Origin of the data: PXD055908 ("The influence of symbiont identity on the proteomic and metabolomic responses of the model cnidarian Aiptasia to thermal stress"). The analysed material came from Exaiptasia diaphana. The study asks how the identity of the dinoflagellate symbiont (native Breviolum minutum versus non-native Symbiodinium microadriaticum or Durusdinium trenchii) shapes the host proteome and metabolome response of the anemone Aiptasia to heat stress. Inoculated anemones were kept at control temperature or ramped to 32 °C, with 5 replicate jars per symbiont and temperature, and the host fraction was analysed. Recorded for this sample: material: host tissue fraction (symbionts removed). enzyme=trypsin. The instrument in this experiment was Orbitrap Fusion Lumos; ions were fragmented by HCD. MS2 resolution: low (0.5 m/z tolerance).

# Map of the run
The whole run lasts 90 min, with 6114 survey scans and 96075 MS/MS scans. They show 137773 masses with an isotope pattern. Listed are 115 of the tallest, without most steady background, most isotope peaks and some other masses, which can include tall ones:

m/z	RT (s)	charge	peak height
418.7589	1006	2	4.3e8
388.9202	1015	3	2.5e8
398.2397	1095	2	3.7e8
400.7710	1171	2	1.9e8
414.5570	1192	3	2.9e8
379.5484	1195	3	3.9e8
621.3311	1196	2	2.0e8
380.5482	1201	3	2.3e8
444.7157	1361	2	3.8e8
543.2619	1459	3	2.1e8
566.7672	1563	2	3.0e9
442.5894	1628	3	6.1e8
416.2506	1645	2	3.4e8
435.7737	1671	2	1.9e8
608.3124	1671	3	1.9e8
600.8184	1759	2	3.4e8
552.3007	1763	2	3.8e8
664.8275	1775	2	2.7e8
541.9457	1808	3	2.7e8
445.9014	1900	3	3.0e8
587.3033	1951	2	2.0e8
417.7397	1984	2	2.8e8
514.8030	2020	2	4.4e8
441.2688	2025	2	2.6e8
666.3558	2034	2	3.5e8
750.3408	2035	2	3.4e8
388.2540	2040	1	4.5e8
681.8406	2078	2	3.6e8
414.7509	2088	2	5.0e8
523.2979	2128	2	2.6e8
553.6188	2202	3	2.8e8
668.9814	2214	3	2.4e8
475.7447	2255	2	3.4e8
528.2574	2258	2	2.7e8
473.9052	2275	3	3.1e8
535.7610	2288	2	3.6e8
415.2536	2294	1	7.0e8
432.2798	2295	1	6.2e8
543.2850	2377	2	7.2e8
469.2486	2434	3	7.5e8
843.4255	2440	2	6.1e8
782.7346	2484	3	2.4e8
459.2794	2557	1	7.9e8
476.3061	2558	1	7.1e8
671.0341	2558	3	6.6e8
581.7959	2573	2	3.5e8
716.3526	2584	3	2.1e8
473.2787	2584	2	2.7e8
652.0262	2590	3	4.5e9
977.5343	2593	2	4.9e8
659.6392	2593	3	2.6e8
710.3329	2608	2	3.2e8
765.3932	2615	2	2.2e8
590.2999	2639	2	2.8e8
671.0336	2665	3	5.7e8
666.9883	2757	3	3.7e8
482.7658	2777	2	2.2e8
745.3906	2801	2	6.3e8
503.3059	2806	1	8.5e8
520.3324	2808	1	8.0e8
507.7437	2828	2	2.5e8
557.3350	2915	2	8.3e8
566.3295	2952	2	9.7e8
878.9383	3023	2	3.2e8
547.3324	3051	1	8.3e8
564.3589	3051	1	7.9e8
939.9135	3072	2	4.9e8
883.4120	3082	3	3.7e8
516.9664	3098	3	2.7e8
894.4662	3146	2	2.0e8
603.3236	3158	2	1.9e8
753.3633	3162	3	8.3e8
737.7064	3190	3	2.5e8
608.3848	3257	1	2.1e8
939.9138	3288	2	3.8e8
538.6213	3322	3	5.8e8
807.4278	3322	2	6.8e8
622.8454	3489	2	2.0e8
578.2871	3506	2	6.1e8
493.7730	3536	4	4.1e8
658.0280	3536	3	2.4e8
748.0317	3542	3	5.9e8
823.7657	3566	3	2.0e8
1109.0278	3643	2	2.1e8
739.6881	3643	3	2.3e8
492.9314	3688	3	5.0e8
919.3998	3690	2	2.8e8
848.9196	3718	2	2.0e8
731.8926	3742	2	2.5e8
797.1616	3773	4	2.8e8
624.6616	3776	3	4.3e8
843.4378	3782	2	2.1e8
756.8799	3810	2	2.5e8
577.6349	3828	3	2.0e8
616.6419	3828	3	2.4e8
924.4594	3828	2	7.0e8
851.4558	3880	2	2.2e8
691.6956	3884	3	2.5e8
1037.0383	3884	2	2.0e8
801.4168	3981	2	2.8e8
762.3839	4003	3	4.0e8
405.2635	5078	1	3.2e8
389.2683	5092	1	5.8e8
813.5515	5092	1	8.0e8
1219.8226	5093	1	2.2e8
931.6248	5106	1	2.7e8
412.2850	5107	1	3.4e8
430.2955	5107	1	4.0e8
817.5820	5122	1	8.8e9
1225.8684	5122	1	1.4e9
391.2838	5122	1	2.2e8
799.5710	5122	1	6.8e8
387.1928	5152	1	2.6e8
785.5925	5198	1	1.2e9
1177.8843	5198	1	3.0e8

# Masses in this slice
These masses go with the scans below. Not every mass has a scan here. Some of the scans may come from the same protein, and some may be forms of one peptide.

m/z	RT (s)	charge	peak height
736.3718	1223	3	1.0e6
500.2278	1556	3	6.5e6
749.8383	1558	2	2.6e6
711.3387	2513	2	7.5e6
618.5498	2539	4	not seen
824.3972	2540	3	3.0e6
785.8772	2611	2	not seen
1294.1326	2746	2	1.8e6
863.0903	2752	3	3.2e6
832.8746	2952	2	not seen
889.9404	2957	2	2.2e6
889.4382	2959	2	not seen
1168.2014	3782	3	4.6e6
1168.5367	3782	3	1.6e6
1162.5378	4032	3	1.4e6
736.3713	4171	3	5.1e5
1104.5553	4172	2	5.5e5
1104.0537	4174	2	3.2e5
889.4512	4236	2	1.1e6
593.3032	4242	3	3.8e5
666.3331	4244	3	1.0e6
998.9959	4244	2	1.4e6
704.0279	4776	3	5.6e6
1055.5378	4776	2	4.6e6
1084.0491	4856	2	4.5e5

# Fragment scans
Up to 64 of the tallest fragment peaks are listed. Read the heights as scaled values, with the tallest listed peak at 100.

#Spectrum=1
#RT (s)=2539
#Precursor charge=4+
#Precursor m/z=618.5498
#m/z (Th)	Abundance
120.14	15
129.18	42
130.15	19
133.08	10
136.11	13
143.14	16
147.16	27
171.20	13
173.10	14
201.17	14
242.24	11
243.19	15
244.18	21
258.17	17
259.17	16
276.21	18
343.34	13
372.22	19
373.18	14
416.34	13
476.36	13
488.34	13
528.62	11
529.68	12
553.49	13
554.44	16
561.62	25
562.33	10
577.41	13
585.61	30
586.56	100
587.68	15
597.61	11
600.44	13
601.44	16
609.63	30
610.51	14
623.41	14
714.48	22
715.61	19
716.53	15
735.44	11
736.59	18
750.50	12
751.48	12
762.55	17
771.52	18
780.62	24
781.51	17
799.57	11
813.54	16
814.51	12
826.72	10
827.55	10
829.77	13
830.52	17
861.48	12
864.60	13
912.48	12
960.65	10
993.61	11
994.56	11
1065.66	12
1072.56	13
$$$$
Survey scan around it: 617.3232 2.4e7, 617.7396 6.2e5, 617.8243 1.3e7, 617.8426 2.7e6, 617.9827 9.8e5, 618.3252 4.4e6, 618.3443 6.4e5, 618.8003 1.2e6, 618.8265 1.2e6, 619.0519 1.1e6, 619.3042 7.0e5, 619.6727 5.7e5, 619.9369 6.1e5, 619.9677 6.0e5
Ions assigned:
- 147.16: y1 +K
- 276.21: y2 +E
- 476.36: y4 +LS
- 912.48: y8
- 1072.56: y9 +C[Carbamidomethyl]
- 586.56: y15+++
- 242.24: b2 +KL
- 554.44: b5 +QIA
- 714.48: b6 +C[Carbamidomethyl]
- 813.54: b7 +V
- 129.18: y1-H2O
- 258.17: y2-H2O
- 771.52: b13-H2O++ or y13-H2O++
- 780.62: b13++ or y13++
- 136.11: Imm-Y
Top hit: KLQIAC[Carbamidomethyl]VVEDDKC[Carbamidomethyl]GSEYLSEK
Posterior probability: 0.99
Also possible: none

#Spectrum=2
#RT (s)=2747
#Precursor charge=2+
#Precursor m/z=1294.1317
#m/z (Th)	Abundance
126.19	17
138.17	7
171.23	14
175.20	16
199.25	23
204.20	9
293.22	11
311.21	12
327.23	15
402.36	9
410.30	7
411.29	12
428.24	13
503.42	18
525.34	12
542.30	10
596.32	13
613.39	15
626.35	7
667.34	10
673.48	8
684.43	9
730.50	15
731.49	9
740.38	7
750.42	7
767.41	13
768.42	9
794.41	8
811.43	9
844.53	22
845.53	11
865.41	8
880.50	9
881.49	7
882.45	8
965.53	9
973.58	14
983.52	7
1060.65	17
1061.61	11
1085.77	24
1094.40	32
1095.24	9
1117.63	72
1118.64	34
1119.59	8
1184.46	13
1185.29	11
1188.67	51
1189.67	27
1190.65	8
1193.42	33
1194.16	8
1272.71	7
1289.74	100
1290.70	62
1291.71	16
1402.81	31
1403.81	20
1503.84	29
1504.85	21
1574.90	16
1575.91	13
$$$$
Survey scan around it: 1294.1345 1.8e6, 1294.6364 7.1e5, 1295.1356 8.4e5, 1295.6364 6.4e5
Ions assigned:
- 402.36: y3 +NLR
- 503.42: y4 +T
- 673.48: y6 +GI
- 730.50: y7 +G
- 844.53: y8 +N
- 973.58: y9 +E
- 1060.65: y10 +S
- 1117.63: y11 +G
- 1188.67: y12 +A
- 1289.74: y13 +T
- 1402.81: y14 +I
- 1503.84: y15 +T
- 1574.90: y16 +A
- 880.50: y18++ +NA
- 1094.40: y22++
- 1193.42: y24++ +PT
- 613.39: b6
- 1272.71: y13-NH3
- 596.32: b6-NH3
- 811.43: b8-NH3
- 175.20: y1 or a2
- 731.49: y7 isotope
- 845.53: y8 isotope
- 1061.61: y10 isotope
- 1118.64: y11 isotope
- 1189.67: y12 isotope
- 1290.70: y13 isotope
- 1403.81: y14 isotope
- 1504.85: y15 isotope
- 1575.91: y16 isotope
Top hit: TTPTPDNTNAATITAGSENGGITNLR
Posterior probability: 0.99
Also possible: none

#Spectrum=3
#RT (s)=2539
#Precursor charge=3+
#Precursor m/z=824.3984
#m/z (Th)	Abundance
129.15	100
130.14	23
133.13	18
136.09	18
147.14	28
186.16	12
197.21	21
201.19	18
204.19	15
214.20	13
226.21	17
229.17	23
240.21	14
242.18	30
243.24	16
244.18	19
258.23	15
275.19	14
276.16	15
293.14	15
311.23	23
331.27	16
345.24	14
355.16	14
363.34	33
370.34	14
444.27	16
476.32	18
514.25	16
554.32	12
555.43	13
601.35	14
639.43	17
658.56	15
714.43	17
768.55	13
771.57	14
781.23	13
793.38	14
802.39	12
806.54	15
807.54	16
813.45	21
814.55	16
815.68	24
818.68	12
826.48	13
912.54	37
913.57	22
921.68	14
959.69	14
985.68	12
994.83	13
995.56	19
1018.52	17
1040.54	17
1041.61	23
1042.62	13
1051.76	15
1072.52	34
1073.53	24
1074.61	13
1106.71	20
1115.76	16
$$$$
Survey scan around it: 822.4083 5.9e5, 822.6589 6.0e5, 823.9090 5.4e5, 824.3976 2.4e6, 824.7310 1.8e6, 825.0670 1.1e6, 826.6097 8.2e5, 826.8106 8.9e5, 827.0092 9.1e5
The same neutral mass as scan 1, at another charge and at about the same time. The peaks in common include that scan's b2, b5, b6, b7, y1, y2, y4 and y9.
Ions assigned:
- 147.14: y1 +K
- 276.16: y2 +E
- 363.34: y3 +S
- 476.32: y4 +L
- 639.43: y5 +Y
- 768.55: y6 +E
- 1072.52: y9 +C[Carbamidomethyl]GS
- 658.56: y11++ +DK
- 959.69: y16++
- 1051.76: y18++ +IA
- 1115.76: y19++ +Q
- 242.18: b2 +KL
- 370.34: b3 +Q
- 554.32: b5 +IA
- 714.43: b6 +C[Carbamidomethyl]
- 813.45: b7 +V
- 1041.61: b9 +VE
- 129.15: y1-H2O
- 258.23: y2-H2O
- 345.24: y3-H2O
- 214.20: a2
- 771.57: b13-H2O++ or y13-H2O++
- 912.54: b8 or y8
- 818.68: precursor-H2O+++
- 136.09: Imm-Y
- 1042.62: b9 isotope
- 1073.53: y9 isotope
Top hit: KLQIAC[Carbamidomethyl]VVEDDKC[Carbamidomethyl]GSEYLSEK
Posterior probability: 0.99
Also possible: none

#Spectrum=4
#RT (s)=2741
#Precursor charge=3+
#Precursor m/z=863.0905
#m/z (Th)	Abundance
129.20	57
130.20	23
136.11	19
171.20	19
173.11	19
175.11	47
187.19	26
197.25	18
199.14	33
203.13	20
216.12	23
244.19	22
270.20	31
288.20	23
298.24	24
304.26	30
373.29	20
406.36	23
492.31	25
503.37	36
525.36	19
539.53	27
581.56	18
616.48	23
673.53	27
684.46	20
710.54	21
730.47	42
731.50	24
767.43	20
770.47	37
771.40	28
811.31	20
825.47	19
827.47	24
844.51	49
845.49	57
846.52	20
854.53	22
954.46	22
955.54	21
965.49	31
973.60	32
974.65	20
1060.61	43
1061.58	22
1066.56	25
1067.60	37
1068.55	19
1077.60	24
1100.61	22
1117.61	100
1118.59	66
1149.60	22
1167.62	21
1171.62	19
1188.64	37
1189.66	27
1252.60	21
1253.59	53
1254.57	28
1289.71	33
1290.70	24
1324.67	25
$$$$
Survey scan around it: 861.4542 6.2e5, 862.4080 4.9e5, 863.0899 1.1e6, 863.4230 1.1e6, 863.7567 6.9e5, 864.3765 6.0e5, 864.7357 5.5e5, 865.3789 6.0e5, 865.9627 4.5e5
Same neutral mass as scan 2, at another charge and at about the same time. Shared peaks include that scan's y6, y7, y8, y9, y10, y11, y12 and y13.
Ions assigned:
- 175.11: y1 +R
- 288.20: y2 +L
- 503.37: y4 +TN
- 616.48: y5 +I
- 673.53: y6 +G
- 730.47: y7 +G
- 844.51: y8 +N
- 973.60: y9 +E
- 1060.61: y10 +S
- 1117.61: y11 +G
- 1188.64: y12 +A
- 1289.71: y13 +T
- 203.13: b2 +TT
- 270.20: y2-H2O
- 827.47: y8-NH3
- 1100.61: y11-NH3
- 1171.62: y12-NH3
- 811.31: b8-NH3
- 1066.56: b11-H2O
- 1167.62: b12-H2O
- 373.29: a4
- 731.50: y7 isotope
- 974.65: y9 isotope
- 1061.58: y10 isotope
- 1118.59: y11 isotope
- 1189.66: y12 isotope
- 1290.70: y13 isotope
Top hit: TTPTPDNTNAATITAGSENGGITNLR
Posterior probability: 0.99
Also possible: none

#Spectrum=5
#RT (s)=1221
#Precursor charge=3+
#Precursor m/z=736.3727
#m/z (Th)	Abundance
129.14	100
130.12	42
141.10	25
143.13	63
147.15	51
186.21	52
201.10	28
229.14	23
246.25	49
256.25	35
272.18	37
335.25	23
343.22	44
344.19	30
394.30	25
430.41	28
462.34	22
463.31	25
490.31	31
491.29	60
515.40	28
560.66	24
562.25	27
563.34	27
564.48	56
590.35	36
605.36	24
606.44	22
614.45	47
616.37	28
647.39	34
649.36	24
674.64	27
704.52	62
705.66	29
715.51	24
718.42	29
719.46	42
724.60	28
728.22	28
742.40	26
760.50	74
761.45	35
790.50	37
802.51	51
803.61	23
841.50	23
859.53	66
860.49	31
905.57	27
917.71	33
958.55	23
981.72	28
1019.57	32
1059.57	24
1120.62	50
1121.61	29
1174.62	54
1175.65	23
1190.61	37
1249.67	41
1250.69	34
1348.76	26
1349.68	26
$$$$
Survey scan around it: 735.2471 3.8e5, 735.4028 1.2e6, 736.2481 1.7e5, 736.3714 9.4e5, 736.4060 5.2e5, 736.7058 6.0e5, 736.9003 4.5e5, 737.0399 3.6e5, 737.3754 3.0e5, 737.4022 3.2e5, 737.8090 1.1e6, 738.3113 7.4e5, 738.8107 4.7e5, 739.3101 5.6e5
Ions assigned:
- 649.36: y5
- 562.25: y9++
- 1348.76: y11 +LL
- 859.53: b7
- 430.41: b7++
- 917.71: b15++
- 860.49: b7 isotope
- 1349.68: y11 isotope
Top hit: EEWTESPLLVNPYYLPTR
Posterior probability: 0.35
Also possible: NAEMKDLWNALGSVSKTDVK with an M+1 precursor (confidence 0.20)

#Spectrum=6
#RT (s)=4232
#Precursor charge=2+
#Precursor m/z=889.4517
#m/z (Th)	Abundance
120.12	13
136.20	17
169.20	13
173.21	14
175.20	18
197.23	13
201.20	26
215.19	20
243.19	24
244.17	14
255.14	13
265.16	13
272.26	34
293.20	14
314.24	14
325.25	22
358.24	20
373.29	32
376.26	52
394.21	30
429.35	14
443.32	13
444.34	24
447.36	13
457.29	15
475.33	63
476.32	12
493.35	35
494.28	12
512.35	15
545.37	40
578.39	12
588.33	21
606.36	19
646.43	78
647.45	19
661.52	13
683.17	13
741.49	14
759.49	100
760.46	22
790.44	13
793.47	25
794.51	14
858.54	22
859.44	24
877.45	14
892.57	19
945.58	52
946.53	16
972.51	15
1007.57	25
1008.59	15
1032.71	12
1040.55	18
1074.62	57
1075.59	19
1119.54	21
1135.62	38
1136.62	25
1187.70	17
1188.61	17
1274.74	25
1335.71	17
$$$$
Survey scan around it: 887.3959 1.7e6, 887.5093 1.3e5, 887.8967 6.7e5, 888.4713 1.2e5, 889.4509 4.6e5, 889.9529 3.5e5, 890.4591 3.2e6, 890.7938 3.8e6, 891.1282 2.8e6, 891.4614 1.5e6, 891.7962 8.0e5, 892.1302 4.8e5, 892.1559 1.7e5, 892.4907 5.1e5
Ions assigned:
- 175.20: y1 +R
- 646.43: y5
- 793.47: y6 +F
- 892.57: y7 +V
- 1007.57: y8 +D
- 1135.62: y9 +Q
- 1335.71: y11 +SI
- 243.19: b2 +EL
- 314.24: b3 +A
- 443.32: b4 +E
- 759.49: y13-H2O++
- 512.35: b5-H2O
- 215.19: a2
- 120.12: Imm-F
- 647.45: y5 isotope
- 794.51: y6 isotope
- 1008.59: y8 isotope
- 1136.62: y9 isotope
Top hit: ELAESIQDVFQETLR
Posterior probability: 0.99
Also possible: none

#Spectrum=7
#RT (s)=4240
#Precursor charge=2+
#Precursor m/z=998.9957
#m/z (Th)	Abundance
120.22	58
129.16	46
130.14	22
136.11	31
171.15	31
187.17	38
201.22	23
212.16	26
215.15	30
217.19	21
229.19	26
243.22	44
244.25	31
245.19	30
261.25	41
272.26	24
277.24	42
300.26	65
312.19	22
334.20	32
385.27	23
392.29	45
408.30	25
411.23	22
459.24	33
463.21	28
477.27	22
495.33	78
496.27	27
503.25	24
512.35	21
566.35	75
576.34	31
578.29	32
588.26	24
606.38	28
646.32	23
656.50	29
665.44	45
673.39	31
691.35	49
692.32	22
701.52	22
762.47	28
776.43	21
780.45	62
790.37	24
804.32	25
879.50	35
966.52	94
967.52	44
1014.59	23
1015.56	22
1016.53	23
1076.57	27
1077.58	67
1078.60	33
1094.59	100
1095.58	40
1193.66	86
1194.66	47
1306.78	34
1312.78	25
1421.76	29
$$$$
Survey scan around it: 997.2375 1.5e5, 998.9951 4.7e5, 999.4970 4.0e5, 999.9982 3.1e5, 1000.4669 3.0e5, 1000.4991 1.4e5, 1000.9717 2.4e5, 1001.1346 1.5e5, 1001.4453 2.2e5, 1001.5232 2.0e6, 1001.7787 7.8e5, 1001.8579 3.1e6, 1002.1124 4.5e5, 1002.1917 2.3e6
Ions assigned:
- 261.25: y2 +NK
- 408.30: y3 +F
- 495.33: y4 +S
- 566.35: y5 +A
- 665.44: y6 +V
- 780.45: y7 +D
- 879.50: y8 +V
- 966.52: y9 +S
- 1094.59: y10 +Q
- 1193.66: y11 +V
- 1306.78: y12 +L
- 1421.76: y13 +D
- 171.15: b2 +IG
- 300.26: b3 +E
- 576.34: b5 +FE
- 691.35: b6 +D
- 804.32: b7 +L
- 129.16: y1-H2O
- 243.22: y2-H2O
- 477.27: y4-H2O
- 762.47: y7-H2O
- 1076.57: y10-H2O
- 673.39: b6-H2O
- 1014.59: b9-NH3
- 272.26: a3
- 776.43: a7
- 120.22: Imm-F
- 496.27: y4 isotope
- 692.32: b6 isotope
- 967.52: y9 isotope
- 1095.58: y10 isotope
- 1194.66: y11 isotope
Top hit: IGEFEDLVQSVDVASFNK
Posterior probability: 0.99
Also possible: none

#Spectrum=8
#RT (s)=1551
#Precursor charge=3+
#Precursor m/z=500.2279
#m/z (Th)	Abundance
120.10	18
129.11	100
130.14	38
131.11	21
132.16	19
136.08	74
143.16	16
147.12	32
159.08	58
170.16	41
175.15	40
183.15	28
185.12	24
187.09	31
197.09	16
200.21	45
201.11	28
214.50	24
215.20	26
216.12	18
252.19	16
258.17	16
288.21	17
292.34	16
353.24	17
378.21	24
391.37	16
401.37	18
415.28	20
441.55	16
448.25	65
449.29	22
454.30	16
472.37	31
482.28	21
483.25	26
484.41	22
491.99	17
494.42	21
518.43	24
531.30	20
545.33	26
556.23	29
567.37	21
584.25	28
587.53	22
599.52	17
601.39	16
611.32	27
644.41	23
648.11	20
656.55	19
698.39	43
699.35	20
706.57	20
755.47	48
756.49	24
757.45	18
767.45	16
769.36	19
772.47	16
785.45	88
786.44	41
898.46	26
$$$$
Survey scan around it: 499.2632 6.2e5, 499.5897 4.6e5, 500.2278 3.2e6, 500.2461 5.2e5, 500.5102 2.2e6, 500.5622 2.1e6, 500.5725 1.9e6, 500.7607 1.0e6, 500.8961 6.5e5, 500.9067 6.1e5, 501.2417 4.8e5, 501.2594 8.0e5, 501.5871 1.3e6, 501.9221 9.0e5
Ions assigned:
- 175.15: y1 +R
- 391.37: y3 +SE
- 448.25: y4 +G
- 611.32: y5 +Y
- 698.39: y6 +S
- 785.45: y7 +S
- 898.46: y8 +I
- 518.43: y9++ +H
- 601.39: b4
- 401.37: b6++ +IS
- 584.25: b4-NH3
- 494.42: precursor-H2O+++
- 136.08: Imm-Y
- 159.08: Imm-W
- 449.29: y4 isotope
- 699.35: y6 isotope
- 786.44: y7 isotope
Top hit: WYNHISSYGSER
Posterior probability: 0.99
Also possible: none

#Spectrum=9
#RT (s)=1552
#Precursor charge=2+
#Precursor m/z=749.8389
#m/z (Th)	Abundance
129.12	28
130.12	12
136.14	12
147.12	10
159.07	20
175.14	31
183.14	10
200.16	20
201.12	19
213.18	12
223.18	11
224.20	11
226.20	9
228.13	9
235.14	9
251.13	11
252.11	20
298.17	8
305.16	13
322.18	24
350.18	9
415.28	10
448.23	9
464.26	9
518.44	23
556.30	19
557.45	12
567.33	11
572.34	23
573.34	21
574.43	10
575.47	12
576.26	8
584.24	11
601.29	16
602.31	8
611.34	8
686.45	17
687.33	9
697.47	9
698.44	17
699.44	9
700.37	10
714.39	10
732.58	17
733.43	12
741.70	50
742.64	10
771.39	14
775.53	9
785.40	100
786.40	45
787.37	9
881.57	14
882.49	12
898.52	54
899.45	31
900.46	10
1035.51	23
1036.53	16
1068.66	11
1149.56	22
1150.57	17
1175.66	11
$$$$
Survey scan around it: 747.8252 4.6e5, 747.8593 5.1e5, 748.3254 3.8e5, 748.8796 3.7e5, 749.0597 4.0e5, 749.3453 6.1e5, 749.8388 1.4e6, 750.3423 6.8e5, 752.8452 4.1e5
Same neutral mass as scan 8, in a different charge state and at about the same time. The peaks in common include that scan's b4, y1, y4, y5, y6, y7, y8 and y9++.
Ions assigned:
- 175.14: y1 +R
- 448.23: y4 +GSE
- 611.34: y5 +Y
- 698.44: y6 +S
- 785.40: y7 +S
- 898.52: y8 +I
- 1035.51: y9 +H
- 518.44: y9++
- 1149.56: y10 +N
- 575.47: y10++
- 350.18: b2 +WY
- 464.26: b3 +N
- 601.29: b4 +H
- 714.39: b5 +I
- 584.24: b4-NH3
- 322.18: a2
- 686.45: a5
- 741.70: precursor-NH3++
- 136.14: Imm-Y
- 699.44: y6 isotope
- 786.40: y7 isotope
- 899.45: y8 isotope
- 1036.53: y9 isotope
- 1150.57: y10 isotope
Top hit: WYNHISSYGSER
Posterior probability: 0.99
Also possible: none

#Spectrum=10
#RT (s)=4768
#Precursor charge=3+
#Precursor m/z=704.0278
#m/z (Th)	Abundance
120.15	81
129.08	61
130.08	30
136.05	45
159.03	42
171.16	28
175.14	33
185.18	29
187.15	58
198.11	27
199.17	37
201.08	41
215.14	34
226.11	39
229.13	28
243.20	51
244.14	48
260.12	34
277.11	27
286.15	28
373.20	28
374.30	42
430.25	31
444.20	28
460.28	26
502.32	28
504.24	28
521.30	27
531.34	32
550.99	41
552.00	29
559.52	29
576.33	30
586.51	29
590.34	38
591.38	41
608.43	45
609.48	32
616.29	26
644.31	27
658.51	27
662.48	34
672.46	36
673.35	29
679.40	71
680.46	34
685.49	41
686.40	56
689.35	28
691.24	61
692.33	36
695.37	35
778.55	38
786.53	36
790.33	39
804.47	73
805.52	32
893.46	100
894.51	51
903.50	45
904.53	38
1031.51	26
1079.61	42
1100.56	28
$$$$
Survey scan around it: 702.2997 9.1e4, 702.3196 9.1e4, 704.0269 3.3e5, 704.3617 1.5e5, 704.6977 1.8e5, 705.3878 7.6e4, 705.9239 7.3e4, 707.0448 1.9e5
Relative to scan 7, the neutral mass is about 113.08 Da heavier. Recurring here: that scan's b2, b5 and b7. Shifted by that mass: that scan's y2 to 374.30 (y3 here), y3 to 521.30 (y4 here), y4 to 608.43 (y5 here), y5 to 679.40 (y6 here), y6 to 778.55 (y7 here).
Ions assigned:
- 260.12: y2 +KL
- 374.30: y3 +N
- 521.30: y4 +F
- 608.43: y5 +S
- 679.40: y6 +A
- 778.55: y7 +V
- 893.46: y8 +D
- 1079.61: y10 +SV
- 171.16: b2 +IG
- 576.33: b5 +EFE
- 804.47: b7 +DL
- 903.50: b8 +V
- 1031.51: b9 +Q
- 504.24: y4-NH3
- 1100.56: b10-H2O
- 550.99: b10-H2O++
- 120.15: Imm-F
- 680.46: y6 isotope
- 805.52: b7 isotope
- 894.51: y8 isotope
Top hit: IGEFEDLVQSVDVASFNKL
Posterior probability: 0.99
Also possible: none

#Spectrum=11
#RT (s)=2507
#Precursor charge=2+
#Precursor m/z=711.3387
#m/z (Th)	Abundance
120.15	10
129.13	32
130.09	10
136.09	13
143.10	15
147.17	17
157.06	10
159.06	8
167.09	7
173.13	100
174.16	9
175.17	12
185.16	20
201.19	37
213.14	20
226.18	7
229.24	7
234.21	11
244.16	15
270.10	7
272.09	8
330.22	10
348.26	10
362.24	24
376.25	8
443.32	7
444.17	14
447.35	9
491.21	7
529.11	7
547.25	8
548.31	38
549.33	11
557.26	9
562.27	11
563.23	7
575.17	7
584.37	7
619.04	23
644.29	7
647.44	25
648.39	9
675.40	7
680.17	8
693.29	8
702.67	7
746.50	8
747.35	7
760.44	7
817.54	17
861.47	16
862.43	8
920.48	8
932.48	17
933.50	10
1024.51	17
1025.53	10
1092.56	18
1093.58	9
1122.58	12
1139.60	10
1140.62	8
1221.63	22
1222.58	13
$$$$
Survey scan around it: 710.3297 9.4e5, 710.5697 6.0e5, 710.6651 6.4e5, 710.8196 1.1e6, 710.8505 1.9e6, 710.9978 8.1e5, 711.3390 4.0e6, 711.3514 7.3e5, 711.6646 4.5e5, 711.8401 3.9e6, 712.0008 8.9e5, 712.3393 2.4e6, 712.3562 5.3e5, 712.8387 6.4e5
Ions assigned:
- 147.17: y1 +K
- 234.21: y2 +S
- 362.24: y4 +GA
- 548.31: y5 +W
- 647.44: y6 +V
- 760.44: y7 +L
- 817.54: y8 +G
- 932.48: y9 +D
- 1092.56: y10 +C[Carbamidomethyl]
- 1221.63: y11 +E
- 201.19: b2 +TV
- 330.22: b3 +E
- 129.13: y1-H2O
- 644.29: b6-H2O
- 173.13: a2
- 159.06: Imm-W
- 549.33: y5 isotope
- 648.39: y6 isotope
- 933.50: y9 isotope
- 1093.58: y10 isotope
- 1222.58: y11 isotope
Top hit: TVEC[Carbamidomethyl]DGLVWGASK
Posterior probability: 0.99
Also possible: none

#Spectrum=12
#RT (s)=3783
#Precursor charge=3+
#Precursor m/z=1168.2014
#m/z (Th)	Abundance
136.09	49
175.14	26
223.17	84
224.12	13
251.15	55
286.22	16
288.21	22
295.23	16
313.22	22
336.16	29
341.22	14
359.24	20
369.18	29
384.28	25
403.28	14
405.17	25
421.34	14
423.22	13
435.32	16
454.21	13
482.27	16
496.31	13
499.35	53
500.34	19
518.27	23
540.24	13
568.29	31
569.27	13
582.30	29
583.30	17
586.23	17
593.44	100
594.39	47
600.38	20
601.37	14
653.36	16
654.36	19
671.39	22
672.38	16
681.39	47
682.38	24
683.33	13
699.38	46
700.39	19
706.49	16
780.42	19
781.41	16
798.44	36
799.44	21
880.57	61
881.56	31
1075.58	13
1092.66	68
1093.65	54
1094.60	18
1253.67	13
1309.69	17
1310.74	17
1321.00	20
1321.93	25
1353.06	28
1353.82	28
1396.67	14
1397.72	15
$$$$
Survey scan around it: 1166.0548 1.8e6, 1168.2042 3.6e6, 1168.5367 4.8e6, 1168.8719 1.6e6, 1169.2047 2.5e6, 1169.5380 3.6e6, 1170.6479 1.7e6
Ions assigned:
- 175.14: y1 +R
- 288.21: y2 +L
- 359.24: y3 +A
- 496.31: y4 +H
- 593.44: y5 +P
- 706.49: y6 +L
- 880.57: y8 +SS
- 1092.66: y10 +PD
- 1309.69: y12 +GC[Carbamidomethyl]
- 1396.67: y13 +S
- 1353.06: y25++
- 251.15: b2 +SY
- 699.38: b6
- 798.44: b7 +V
- 1397.72: b13
- 1075.58: y10-NH3
- 518.27: b5-H2O
- 681.39: b6-H2O
- 780.42: b7-H2O
- 223.17: a2
- 336.16: a3
- 671.39: a6
- 136.09: Imm-Y
- 594.39: y5 isotope
- 682.38: b6-H2O isotope
- 700.39: b6 isotope
- 799.44: b7 isotope
- 881.56: y8 isotope
- 1093.65: y10 isotope
Top hit: SYIDGYVPSQADTVVFESM[Oxidation]SGC[Carbamidomethyl]PDSSLPHALR with an M+1 precursor
Posterior probability: 0.90
Also possible: none

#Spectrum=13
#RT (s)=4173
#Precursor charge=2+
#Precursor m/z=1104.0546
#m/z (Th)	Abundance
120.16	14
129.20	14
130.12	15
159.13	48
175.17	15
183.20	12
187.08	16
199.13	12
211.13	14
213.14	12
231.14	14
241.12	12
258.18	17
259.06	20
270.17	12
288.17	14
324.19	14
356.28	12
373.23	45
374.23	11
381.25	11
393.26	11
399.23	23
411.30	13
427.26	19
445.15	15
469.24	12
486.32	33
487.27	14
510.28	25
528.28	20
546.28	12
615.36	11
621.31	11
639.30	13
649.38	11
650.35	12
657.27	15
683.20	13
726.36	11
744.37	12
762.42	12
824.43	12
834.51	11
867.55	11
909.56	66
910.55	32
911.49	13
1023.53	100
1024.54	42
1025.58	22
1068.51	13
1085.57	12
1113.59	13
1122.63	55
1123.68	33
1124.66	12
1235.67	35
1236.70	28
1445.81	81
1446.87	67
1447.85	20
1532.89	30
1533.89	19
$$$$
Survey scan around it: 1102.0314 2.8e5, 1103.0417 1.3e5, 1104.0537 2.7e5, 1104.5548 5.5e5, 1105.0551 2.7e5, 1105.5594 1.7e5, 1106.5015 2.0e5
Ions assigned:
- 175.17: y1 +R
- 373.23: y3 +PT
- 486.32: y4 +L
- 649.38: y5 +Y
- 909.56: y7 +PY
- 1023.53: y8 +N
- 1122.63: y9 +V
- 1235.67: y10 +L
- 1445.81: y12 +PL
- 1532.89: y13 +S
- 259.06: b2 +EE
- 445.15: b3 +W
- 546.28: b4 +T
- 762.42: b6 +ES
- 1085.57: b9 +PLL
- 258.18: y2-H2O
- 356.28: y3-NH3
- 469.24: y4-NH3
- 241.12: b2-H2O
- 427.26: b3-H2O
- 528.28: b4-H2O
- 657.27: b5-H2O
- 744.37: b6-H2O
- 231.14: a2
- 159.13: Imm-W
- 374.23: y3 isotope
- 487.27: y4 isotope
- 910.55: y7 isotope
- 1024.54: y8 isotope
- 1123.68: y9 isotope
- 1236.70: y10 isotope
- 1446.87: y12 isotope
- 1533.89: y13 isotope
Top hit: EEWTESPLLVNPYYLPTR
Posterior probability: 0.99
Also possible: none

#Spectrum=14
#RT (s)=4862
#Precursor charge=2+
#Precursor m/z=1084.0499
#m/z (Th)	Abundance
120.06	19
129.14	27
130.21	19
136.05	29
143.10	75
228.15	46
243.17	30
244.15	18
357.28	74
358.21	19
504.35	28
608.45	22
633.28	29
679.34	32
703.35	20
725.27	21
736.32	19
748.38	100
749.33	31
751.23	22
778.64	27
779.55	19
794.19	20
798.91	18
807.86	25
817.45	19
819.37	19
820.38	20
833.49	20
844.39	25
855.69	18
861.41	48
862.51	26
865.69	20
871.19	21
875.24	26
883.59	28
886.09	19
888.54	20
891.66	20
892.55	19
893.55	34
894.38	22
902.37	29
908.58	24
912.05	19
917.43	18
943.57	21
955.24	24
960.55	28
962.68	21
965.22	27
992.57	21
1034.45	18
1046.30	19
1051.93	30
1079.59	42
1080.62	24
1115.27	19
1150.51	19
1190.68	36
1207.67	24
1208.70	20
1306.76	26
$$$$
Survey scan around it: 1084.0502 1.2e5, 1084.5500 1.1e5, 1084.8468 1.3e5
Compared with scan 10, the neutral mass is about 57.02 Da heavier. Recurring here: scan 10's y5, y6, y7, y8 and y10. Shifted by that mass: scan 10's b2 to 228.15, b5 to 633.28, b7 to 861.41, b8 to 960.55.
Ions assigned:
- 608.45: y5
- 679.34: y6 +A
- 778.64: y7 +V
- 893.55: y8 +D
- 992.57: y9 +V
- 1079.59: y10 +S
- 1207.67: y11 +Q
- 1306.76: y12 +V
- 228.15: b2 +[Carbamidomethyl]-IG
- 357.28: b3 +E
- 633.28: b5 +FE
- 748.38: b6 +D
- 861.41: b7 +L
- 960.55: b8 +V
- 1190.68: y11-NH3
- 143.10: a1
- 833.49: a7
- 504.35: b4 or y4-NH3
- 120.06: Imm-F
- 358.21: b3 isotope
- 749.33: b6 isotope
- 862.51: b7 isotope
- 894.38: y8 isotope
- 1080.62: y10 isotope
- 1208.70: y11 isotope
Top hit: [Carbamidomethyl]-IGEFEDLVQSVDVASFNKL
Posterior probability: 0.75
Also possible: none

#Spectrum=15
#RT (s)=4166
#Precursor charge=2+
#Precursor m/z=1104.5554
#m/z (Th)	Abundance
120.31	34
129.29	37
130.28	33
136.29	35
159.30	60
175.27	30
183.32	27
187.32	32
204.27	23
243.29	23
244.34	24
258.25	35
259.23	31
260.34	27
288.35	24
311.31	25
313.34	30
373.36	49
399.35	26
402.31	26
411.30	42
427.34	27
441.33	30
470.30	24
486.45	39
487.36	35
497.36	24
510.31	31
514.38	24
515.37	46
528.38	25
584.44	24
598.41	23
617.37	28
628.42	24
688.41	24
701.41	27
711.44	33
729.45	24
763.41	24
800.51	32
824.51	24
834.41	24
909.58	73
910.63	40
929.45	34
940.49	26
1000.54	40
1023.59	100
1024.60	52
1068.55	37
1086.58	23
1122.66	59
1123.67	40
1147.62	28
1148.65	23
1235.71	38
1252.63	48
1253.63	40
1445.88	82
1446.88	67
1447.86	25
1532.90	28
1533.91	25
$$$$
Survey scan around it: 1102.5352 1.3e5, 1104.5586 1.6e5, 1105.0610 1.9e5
Ions assigned:
- 175.27: y1 +R
- 373.36: y3 +PT
- 486.45: y4 +L
- 909.58: y7 +PYY
- 1023.59: y8 +N
- 1122.66: y9 +V
- 1235.71: y10 +L
- 1445.88: y12 +PL
- 1532.90: y13 +S
- 258.25: y2-H2O
- 427.34: b3-H2O
- 528.38: b4-H2O
- 136.29: Imm-Y
- 159.30: Imm-W
- 910.63: y7 isotope
- 1024.60: y8 isotope
- 1123.67: y9 isotope
- 1446.88: y12 isotope
- 1533.91: y13 isotope
Top hit: EEWTESPLLVNPYYLPTR with an M+1 precursor
Posterior probability: 0.99
Also possible: none

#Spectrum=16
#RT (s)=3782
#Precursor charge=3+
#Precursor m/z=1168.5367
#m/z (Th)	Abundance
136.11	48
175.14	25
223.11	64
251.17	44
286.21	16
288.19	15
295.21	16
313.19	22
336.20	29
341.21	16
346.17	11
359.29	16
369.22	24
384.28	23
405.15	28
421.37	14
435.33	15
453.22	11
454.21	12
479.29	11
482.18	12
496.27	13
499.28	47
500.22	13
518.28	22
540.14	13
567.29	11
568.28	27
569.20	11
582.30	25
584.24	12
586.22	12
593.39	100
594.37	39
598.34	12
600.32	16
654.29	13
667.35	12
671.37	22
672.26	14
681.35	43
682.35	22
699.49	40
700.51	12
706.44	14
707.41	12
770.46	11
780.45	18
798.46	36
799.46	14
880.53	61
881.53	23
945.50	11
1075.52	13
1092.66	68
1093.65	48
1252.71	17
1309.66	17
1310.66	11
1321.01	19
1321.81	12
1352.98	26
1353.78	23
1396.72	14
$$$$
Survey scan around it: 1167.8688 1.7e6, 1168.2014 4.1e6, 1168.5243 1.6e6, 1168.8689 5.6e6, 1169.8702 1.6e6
Ions assigned:
- 175.14: y1 +R
- 288.19: y2 +L
- 359.29: y3 +A
- 496.27: y4 +H
- 593.39: y5 +P
- 706.44: y6 +L
- 880.53: y8 +SS
- 1092.66: y10 +PD
- 1252.71: y11 +C[Carbamidomethyl]
- 1309.66: y12 +G
- 1396.72: y13 +S
- 1352.98: y25++
- 251.17: b2 +SY
- 479.29: b4 +ID
- 798.46: b7 +GYV
- 346.17: b3-H2O
- 518.28: b5-H2O
- 681.35: b6-H2O
- 780.45: b7-H2O
- 223.11: a2
- 336.20: a3
- 671.37: a6
- 770.46: a7
- 136.11: Imm-Y
- 594.37: y5 isotope
- 682.35: b6-H2O isotope
- 799.46: b7 isotope
- 881.53: y8 isotope
- 1093.65: y10 isotope
- 1310.66: y12 isotope
Top hit: SYIDGYVPSQADTVVFESM[Oxidation]SGC[Carbamidomethyl]PDSSLPHALR with an M+2 precursor
Posterior probability: 0.90
Also possible: none

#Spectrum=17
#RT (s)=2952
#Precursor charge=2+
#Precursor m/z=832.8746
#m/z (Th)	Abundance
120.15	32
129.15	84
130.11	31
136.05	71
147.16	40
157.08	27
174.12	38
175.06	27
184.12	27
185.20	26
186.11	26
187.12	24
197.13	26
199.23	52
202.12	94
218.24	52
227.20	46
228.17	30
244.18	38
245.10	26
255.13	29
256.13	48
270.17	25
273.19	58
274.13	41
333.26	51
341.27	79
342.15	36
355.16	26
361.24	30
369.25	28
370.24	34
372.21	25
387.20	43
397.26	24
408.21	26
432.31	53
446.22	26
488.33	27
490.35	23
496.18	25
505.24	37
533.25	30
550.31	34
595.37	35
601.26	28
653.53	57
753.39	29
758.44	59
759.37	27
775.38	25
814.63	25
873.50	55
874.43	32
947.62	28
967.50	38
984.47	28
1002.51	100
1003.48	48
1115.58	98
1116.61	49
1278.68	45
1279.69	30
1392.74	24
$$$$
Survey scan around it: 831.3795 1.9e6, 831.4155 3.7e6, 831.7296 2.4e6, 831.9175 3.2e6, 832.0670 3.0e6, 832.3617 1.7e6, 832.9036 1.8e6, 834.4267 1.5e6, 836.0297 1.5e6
Ions assigned:
- 147.16: y1 +K
- 218.24: y2 +A
- 333.26: y3 +D
- 432.31: y4 +V
- 595.37: y5 +Y
- 758.44: y6 +Y
- 873.50: y7 +D
- 1002.51: y8 +E
- 1115.58: y9 +L
- 1278.68: y10 +Y
- 1392.74: y11 +N
- 202.12: b2 +NS
- 273.19: b3 +A
- 387.20: b4 +N
- 550.31: b5 +Y
- 129.15: y1-H2O
- 984.47: y8-H2O
- 184.12: b2-H2O
- 255.13: b3-H2O
- 256.13: b3-NH3
- 369.25: b4-H2O
- 370.24: b4-NH3
- 533.25: b5-NH3
- 775.38: b7-NH3
- 174.12: a2
- 136.05: Imm-Y
- 759.37: y6 isotope
- 874.43: y7 isotope
- 1003.48: y8 isotope
- 1116.61: y9 isotope
- 1279.69: y10 isotope
Top hit: NSANYLEDYYVDAK
Posterior probability: 0.99
Also possible: none

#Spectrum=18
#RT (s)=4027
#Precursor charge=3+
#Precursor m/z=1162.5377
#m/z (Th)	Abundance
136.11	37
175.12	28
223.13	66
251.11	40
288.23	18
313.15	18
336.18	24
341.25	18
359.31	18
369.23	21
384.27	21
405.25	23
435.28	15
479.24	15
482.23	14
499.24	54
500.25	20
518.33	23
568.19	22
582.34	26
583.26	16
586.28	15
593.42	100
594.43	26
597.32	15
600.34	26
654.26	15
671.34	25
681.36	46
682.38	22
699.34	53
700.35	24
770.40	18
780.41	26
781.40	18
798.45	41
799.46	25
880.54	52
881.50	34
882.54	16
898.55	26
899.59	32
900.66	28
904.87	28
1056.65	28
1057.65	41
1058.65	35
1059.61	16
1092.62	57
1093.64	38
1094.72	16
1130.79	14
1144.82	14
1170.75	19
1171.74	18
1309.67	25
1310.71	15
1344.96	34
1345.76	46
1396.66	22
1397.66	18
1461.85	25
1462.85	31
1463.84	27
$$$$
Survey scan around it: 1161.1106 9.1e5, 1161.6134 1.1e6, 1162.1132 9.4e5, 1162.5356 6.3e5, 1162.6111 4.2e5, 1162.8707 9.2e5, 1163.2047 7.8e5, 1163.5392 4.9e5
Ions assigned:
- 175.12: y1 +R
- 288.23: y2 +L
- 359.31: y3 +A
- 593.42: y5 +PH
- 880.54: y8 +SSL
- 1092.62: y10 +PD
- 1309.67: y12 +GC[Carbamidomethyl]
- 1396.66: y13 +S
- 1344.96: y25++
- 251.11: b2 +SY
- 479.24: b4 +ID
- 699.34: b6 +GY
- 798.45: b7 +V
- 341.25: y3-H2O
- 518.33: b5-H2O
- 681.36: b6-H2O
- 780.41: b7-H2O
- 223.13: a2
- 336.18: a3
- 671.34: a6
- 770.40: a7
- 136.11: Imm-Y
- 594.43: y5 isotope
- 682.38: b6-H2O isotope
- 700.35: b6 isotope
- 799.46: b7 isotope
- 881.50: y8 isotope
- 1093.64: y10 isotope
- 1310.71: y12 isotope
Top hit: SYIDGYVPSQADTVVFESMSGC[Carbamidomethyl]PDSSLPHALR
Posterior probability: 0.90
Also possible: none

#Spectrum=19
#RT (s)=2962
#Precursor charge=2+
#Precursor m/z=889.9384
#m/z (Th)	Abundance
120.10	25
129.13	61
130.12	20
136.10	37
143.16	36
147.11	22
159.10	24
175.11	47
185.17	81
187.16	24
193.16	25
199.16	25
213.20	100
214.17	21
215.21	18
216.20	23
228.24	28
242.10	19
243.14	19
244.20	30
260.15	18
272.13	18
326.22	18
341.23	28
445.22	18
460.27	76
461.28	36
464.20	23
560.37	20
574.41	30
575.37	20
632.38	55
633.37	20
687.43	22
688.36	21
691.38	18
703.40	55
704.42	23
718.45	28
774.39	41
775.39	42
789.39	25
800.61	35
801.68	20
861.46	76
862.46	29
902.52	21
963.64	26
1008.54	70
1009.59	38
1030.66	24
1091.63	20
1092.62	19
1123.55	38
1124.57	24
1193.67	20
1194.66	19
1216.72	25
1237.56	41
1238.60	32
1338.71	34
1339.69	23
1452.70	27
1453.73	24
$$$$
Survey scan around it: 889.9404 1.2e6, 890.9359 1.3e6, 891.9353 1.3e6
Ions assigned:
- 175.11: y1 +R
- 460.27: y4 +GVE
- 575.37: y5 +D
- 632.38: y6 +G
- 703.40: y7 +A
- 774.39: y8 +A
- 861.46: y9 +S
- 1008.54: y10 +F
- 1123.55: y11 +D
- 1237.56: y12 +N
- 1338.71: y13 +T
- 1452.70: y14 +N
- 213.20: b2 +VL
- 326.22: b3 +I
- 185.17: a2
- 120.10: Imm-F
- 633.37: y6 isotope
- 704.42: y7 isotope
- 862.46: y9 isotope
- 1009.59: y10 isotope
- 1124.57: y11 isotope
- 1238.60: y12 isotope
- 1339.69: y13 isotope
- 1453.73: y14 isotope
Top hit: VLINTNDFSAAGDGVER with an M+1 precursor
Posterior probability: 0.98
Also possible: none

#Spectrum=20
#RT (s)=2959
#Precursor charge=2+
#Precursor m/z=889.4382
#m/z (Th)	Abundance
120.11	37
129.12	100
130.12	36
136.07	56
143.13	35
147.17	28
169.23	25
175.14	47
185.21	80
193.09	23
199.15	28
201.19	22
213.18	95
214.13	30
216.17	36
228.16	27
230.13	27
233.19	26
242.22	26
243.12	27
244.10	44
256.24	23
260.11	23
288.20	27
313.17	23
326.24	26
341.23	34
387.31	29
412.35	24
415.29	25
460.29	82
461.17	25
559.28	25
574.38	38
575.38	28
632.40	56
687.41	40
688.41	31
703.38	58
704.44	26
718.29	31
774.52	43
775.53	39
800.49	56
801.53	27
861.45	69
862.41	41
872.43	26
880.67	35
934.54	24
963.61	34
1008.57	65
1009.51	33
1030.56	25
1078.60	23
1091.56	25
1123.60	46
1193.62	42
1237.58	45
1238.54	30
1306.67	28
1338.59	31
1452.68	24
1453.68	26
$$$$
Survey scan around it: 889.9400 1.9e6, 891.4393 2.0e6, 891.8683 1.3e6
Ions assigned:
- 175.14: y1 +R
- 460.29: y4 +GVE
- 632.40: y6 +GD
- 703.38: y7 +A
- 774.52: y8 +A
- 861.45: y9 +S
- 1008.57: y10 +F
- 1123.60: y11 +D
- 1237.58: y12 +N
- 1338.59: y13 +T
- 1452.68: y14 +N
- 213.18: b2 +VL
- 326.24: b3 +I
- 185.21: a2
- 412.35: a4
- 880.67: precursor-H2O++
- 120.11: Imm-F
- 461.17: y4 isotope
- 704.44: y7 isotope
- 862.41: y9 isotope
- 1009.51: y10 isotope
- 1238.54: y12 isotope
- 1453.68: y14 isotope
Top hit: VLINTNDFSAAGDGVER
Posterior probability: 0.99
Also possible: none

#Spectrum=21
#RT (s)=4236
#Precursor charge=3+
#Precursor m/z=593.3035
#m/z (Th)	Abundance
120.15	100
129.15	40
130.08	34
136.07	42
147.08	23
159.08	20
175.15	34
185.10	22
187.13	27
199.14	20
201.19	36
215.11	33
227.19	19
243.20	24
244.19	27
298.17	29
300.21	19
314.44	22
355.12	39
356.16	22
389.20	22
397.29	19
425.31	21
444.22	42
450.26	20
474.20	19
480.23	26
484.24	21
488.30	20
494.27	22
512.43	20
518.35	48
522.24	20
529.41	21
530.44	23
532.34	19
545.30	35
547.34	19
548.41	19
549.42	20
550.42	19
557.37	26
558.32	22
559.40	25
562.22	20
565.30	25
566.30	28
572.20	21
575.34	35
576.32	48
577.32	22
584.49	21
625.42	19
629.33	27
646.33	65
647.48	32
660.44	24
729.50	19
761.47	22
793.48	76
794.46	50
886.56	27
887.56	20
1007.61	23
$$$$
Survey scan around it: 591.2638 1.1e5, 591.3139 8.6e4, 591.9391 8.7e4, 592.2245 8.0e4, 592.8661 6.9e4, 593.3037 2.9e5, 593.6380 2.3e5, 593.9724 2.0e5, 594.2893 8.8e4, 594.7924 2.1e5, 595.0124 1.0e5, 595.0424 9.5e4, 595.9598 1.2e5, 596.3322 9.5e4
Same neutral mass as scan 6, in a different charge state and at about the same time. Recurring here: that scan's b2, y1, y5, y6 and y8.
Ions assigned:
- 175.15: y1 +R
- 389.20: y3 +TL
- 518.35: y4 +E
- 646.33: y5 +Q
- 793.48: y6 +F
- 397.29: y6++
- 1007.61: y8 +DV
- 243.20: b2 +EL
- 530.44: b5 +AES
- 886.56: b8 +IQD
- 629.33: y5-NH3
- 425.31: b4-H2O
- 484.24: b9-H2O++
- 215.11: a2
- 120.15: Imm-F
- 647.48: y5 isotope
- 794.46: y6 isotope
Top hit: ELAESIQDVFQETLR
Posterior probability: 0.99
Also possible: none

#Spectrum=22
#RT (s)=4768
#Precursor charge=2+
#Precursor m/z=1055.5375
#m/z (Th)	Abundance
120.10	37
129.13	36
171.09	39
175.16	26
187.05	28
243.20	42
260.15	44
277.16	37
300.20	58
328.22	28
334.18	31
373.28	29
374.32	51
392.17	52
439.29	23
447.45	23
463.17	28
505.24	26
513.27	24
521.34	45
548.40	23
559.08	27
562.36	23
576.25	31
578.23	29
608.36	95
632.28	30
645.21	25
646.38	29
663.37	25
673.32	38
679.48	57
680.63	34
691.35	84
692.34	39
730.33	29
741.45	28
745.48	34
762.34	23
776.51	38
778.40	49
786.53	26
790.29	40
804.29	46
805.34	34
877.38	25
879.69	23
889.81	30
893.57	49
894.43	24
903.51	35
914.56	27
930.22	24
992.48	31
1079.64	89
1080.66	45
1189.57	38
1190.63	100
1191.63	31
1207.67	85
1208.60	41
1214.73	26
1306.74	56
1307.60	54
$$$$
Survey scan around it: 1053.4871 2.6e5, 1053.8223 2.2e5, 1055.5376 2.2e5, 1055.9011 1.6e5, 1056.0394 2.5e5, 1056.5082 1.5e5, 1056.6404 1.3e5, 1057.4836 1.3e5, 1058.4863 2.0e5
The same neutral mass as scan 10, in a different charge state and at about the same time. Recurring here: scan 10's y2, y3, y4, y5, y6, y7, y8 and y10.
Ions assigned:
- 260.15: y2 +KL
- 374.32: y3 +N
- 521.34: y4 +F
- 608.36: y5 +S
- 679.48: y6 +A
- 778.40: y7 +V
- 893.57: y8 +D
- 992.48: y9 +V
- 1079.64: y10 +S
- 1207.67: y11 +Q
- 1306.74: y12 +V
- 171.09: b2 +IG
- 300.20: b3 +E
- 447.45: b4 +F
- 576.25: b5 +E
- 691.35: b6 +D
- 804.29: b7 +L
- 903.51: b8 +V
- 673.32: b6-H2O
- 786.53: b7-H2O
- 548.40: a5
- 663.37: a6
- 120.10: Imm-F
- 692.34: b6 isotope
- 894.43: y8 isotope
- 1080.66: y10 isotope
- 1208.60: y11 isotope
- 1307.60: y12 isotope
Top hit: IGEFEDLVQSVDVASFNKL
Posterior probability: 0.99
Also possible: none

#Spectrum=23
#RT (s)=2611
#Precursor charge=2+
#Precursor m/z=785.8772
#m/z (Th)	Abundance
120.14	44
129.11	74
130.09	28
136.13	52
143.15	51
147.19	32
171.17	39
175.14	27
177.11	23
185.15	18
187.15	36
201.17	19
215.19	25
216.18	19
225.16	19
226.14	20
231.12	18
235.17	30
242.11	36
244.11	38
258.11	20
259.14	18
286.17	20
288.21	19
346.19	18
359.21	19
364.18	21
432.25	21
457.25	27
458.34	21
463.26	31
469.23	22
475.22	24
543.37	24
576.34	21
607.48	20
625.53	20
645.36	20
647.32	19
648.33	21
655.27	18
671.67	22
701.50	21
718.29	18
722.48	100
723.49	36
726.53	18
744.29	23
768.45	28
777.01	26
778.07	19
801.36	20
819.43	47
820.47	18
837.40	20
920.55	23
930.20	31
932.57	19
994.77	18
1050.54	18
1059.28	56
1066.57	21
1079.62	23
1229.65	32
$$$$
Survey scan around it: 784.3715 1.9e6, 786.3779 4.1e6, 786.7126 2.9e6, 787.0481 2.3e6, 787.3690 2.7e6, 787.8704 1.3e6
Ions assigned:
- 147.19: y1 +K
- 432.25: y4 +NNG
- 647.32: y6 +SQ
- 718.29: y7 +A
- 819.43: y8 +T
- 932.57: y9 +I
- 1079.62: y10 +F
- 244.11: b2 +QD
- 129.11: y1-H2O
- 543.37: y5-NH3
- 801.36: y8-H2O
- 226.14: b2-H2O
- 475.22: b4-NH3
- 777.01: precursor-H2O++
- 120.14: Imm-F
- 820.47: y8 isotope
Top hit: QDFTFITASQNNGK
Posterior probability: 0.99
Also possible: none

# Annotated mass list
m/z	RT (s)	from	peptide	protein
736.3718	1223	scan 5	EEWTESPLLVNPYYLPTR (only a guess)	Endothelin-converting enzyme 1 (A0A913X0Z7), if the peptide is right
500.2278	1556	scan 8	WYNHISSYGSER	Elongation factor 1-beta (A0A913X6E9)
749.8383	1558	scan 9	WYNHISSYGSER	Elongation factor 1-beta (A0A913X6E9)
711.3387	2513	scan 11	TVEC[Carbamidomethyl]DGLVWGASK	Elongation factor 1-beta (A0A913X6E9)
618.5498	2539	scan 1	KLQIAC[Carbamidomethyl]VVEDDKC[Carbamidomethyl]GSEYLSEK	Elongation factor 1-beta (A0A913X6E9)
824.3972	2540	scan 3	KLQIAC[Carbamidomethyl]VVEDDKC[Carbamidomethyl]GSEYLSEK	Elongation factor 1-beta (A0A913X6E9)
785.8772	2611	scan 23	QDFTFITASQNNGK	DOMON domain-containing protein (A0A913WWV2)
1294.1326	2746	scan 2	TTPTPDNTNAATITAGSENGGITNLR	DOMON domain-containing protein (A0A913WWV2)
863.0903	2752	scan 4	TTPTPDNTNAATITAGSENGGITNLR	DOMON domain-containing protein (A0A913WWV2)
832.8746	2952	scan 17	NSANYLEDYYVDAK	DOMON domain-containing protein (A0A913WWV2)
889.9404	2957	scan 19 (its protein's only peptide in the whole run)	VLINTNDFSAAGDGVER with an M+1 precursor	NTR domain-containing protein (A0A913XHZ1) (rests on one peptide)
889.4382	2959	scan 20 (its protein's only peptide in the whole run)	VLINTNDFSAAGDGVER	NTR domain-containing protein (A0A913XHZ1) (rests on one peptide)
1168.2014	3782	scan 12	SYIDGYVPSQADTVVFESM[Oxidation]SGC[Carbamidomethyl]PDSSLPHALR with an M+1 precursor	Elongation factor 1-beta (A0A913X6E9)
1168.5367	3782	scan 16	SYIDGYVPSQADTVVFESM[Oxidation]SGC[Carbamidomethyl]PDSSLPHALR with an M+2 precursor	Elongation factor 1-beta (A0A913X6E9)
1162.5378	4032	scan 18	SYIDGYVPSQADTVVFESMSGC[Carbamidomethyl]PDSSLPHALR	Elongation factor 1-beta (A0A913X6E9)
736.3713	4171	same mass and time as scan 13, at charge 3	EEWTESPLLVNPYYLPTR	Endothelin-converting enzyme 1 (A0A913X0Z7)
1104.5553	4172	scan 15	EEWTESPLLVNPYYLPTR with an M+1 precursor	Endothelin-converting enzyme 1 (A0A913X0Z7)
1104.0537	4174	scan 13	EEWTESPLLVNPYYLPTR	Endothelin-converting enzyme 1 (A0A913X0Z7)
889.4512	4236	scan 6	ELAESIQDVFQETLR	Endothelin-converting enzyme 1 (A0A913X0Z7)
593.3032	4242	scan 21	ELAESIQDVFQETLR	Endothelin-converting enzyme 1 (A0A913X0Z7)
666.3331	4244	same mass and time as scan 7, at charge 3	IGEFEDLVQSVDVASFNK	Elongation factor 1-beta (A0A913X6E9)
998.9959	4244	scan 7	IGEFEDLVQSVDVASFNK	Elongation factor 1-beta (A0A913X6E9)
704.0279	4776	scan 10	IGEFEDLVQSVDVASFNKL	Elongation factor 1-beta (A0A913X6E9)
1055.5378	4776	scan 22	IGEFEDLVQSVDVASFNKL	Elongation factor 1-beta (A0A913X6E9)
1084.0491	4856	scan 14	[Carbamidomethyl]-IGEFEDLVQSVDVASFNKL (uncertain)	Elongation factor 1-beta (A0A913X6E9), if the peptide is right

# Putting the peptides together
- Scans 1, 3, 7, 8, 9, 10, 11, 12, 16, 18 and 22: 6 peptides of Elongation factor 1-beta (A0A913X6E9). These scans cover residues 23-66, 165-177 and 187-226 of its 226 residues. Scan 14 may belong here too.
- Scans 2, 4, 17 and 23: 3 peptides of DOMON domain-containing protein (A0A913WWV2). These scans cover residues 77-116 and 311-324 of its 414 residues.
- Scans 6, 13, 15 and 21: 2 peptides of Endothelin-converting enzyme 1 (A0A913X0Z7). These scans cover residues 461-475 and 551-568 of its 764 residues. Scan 5 may belong here too.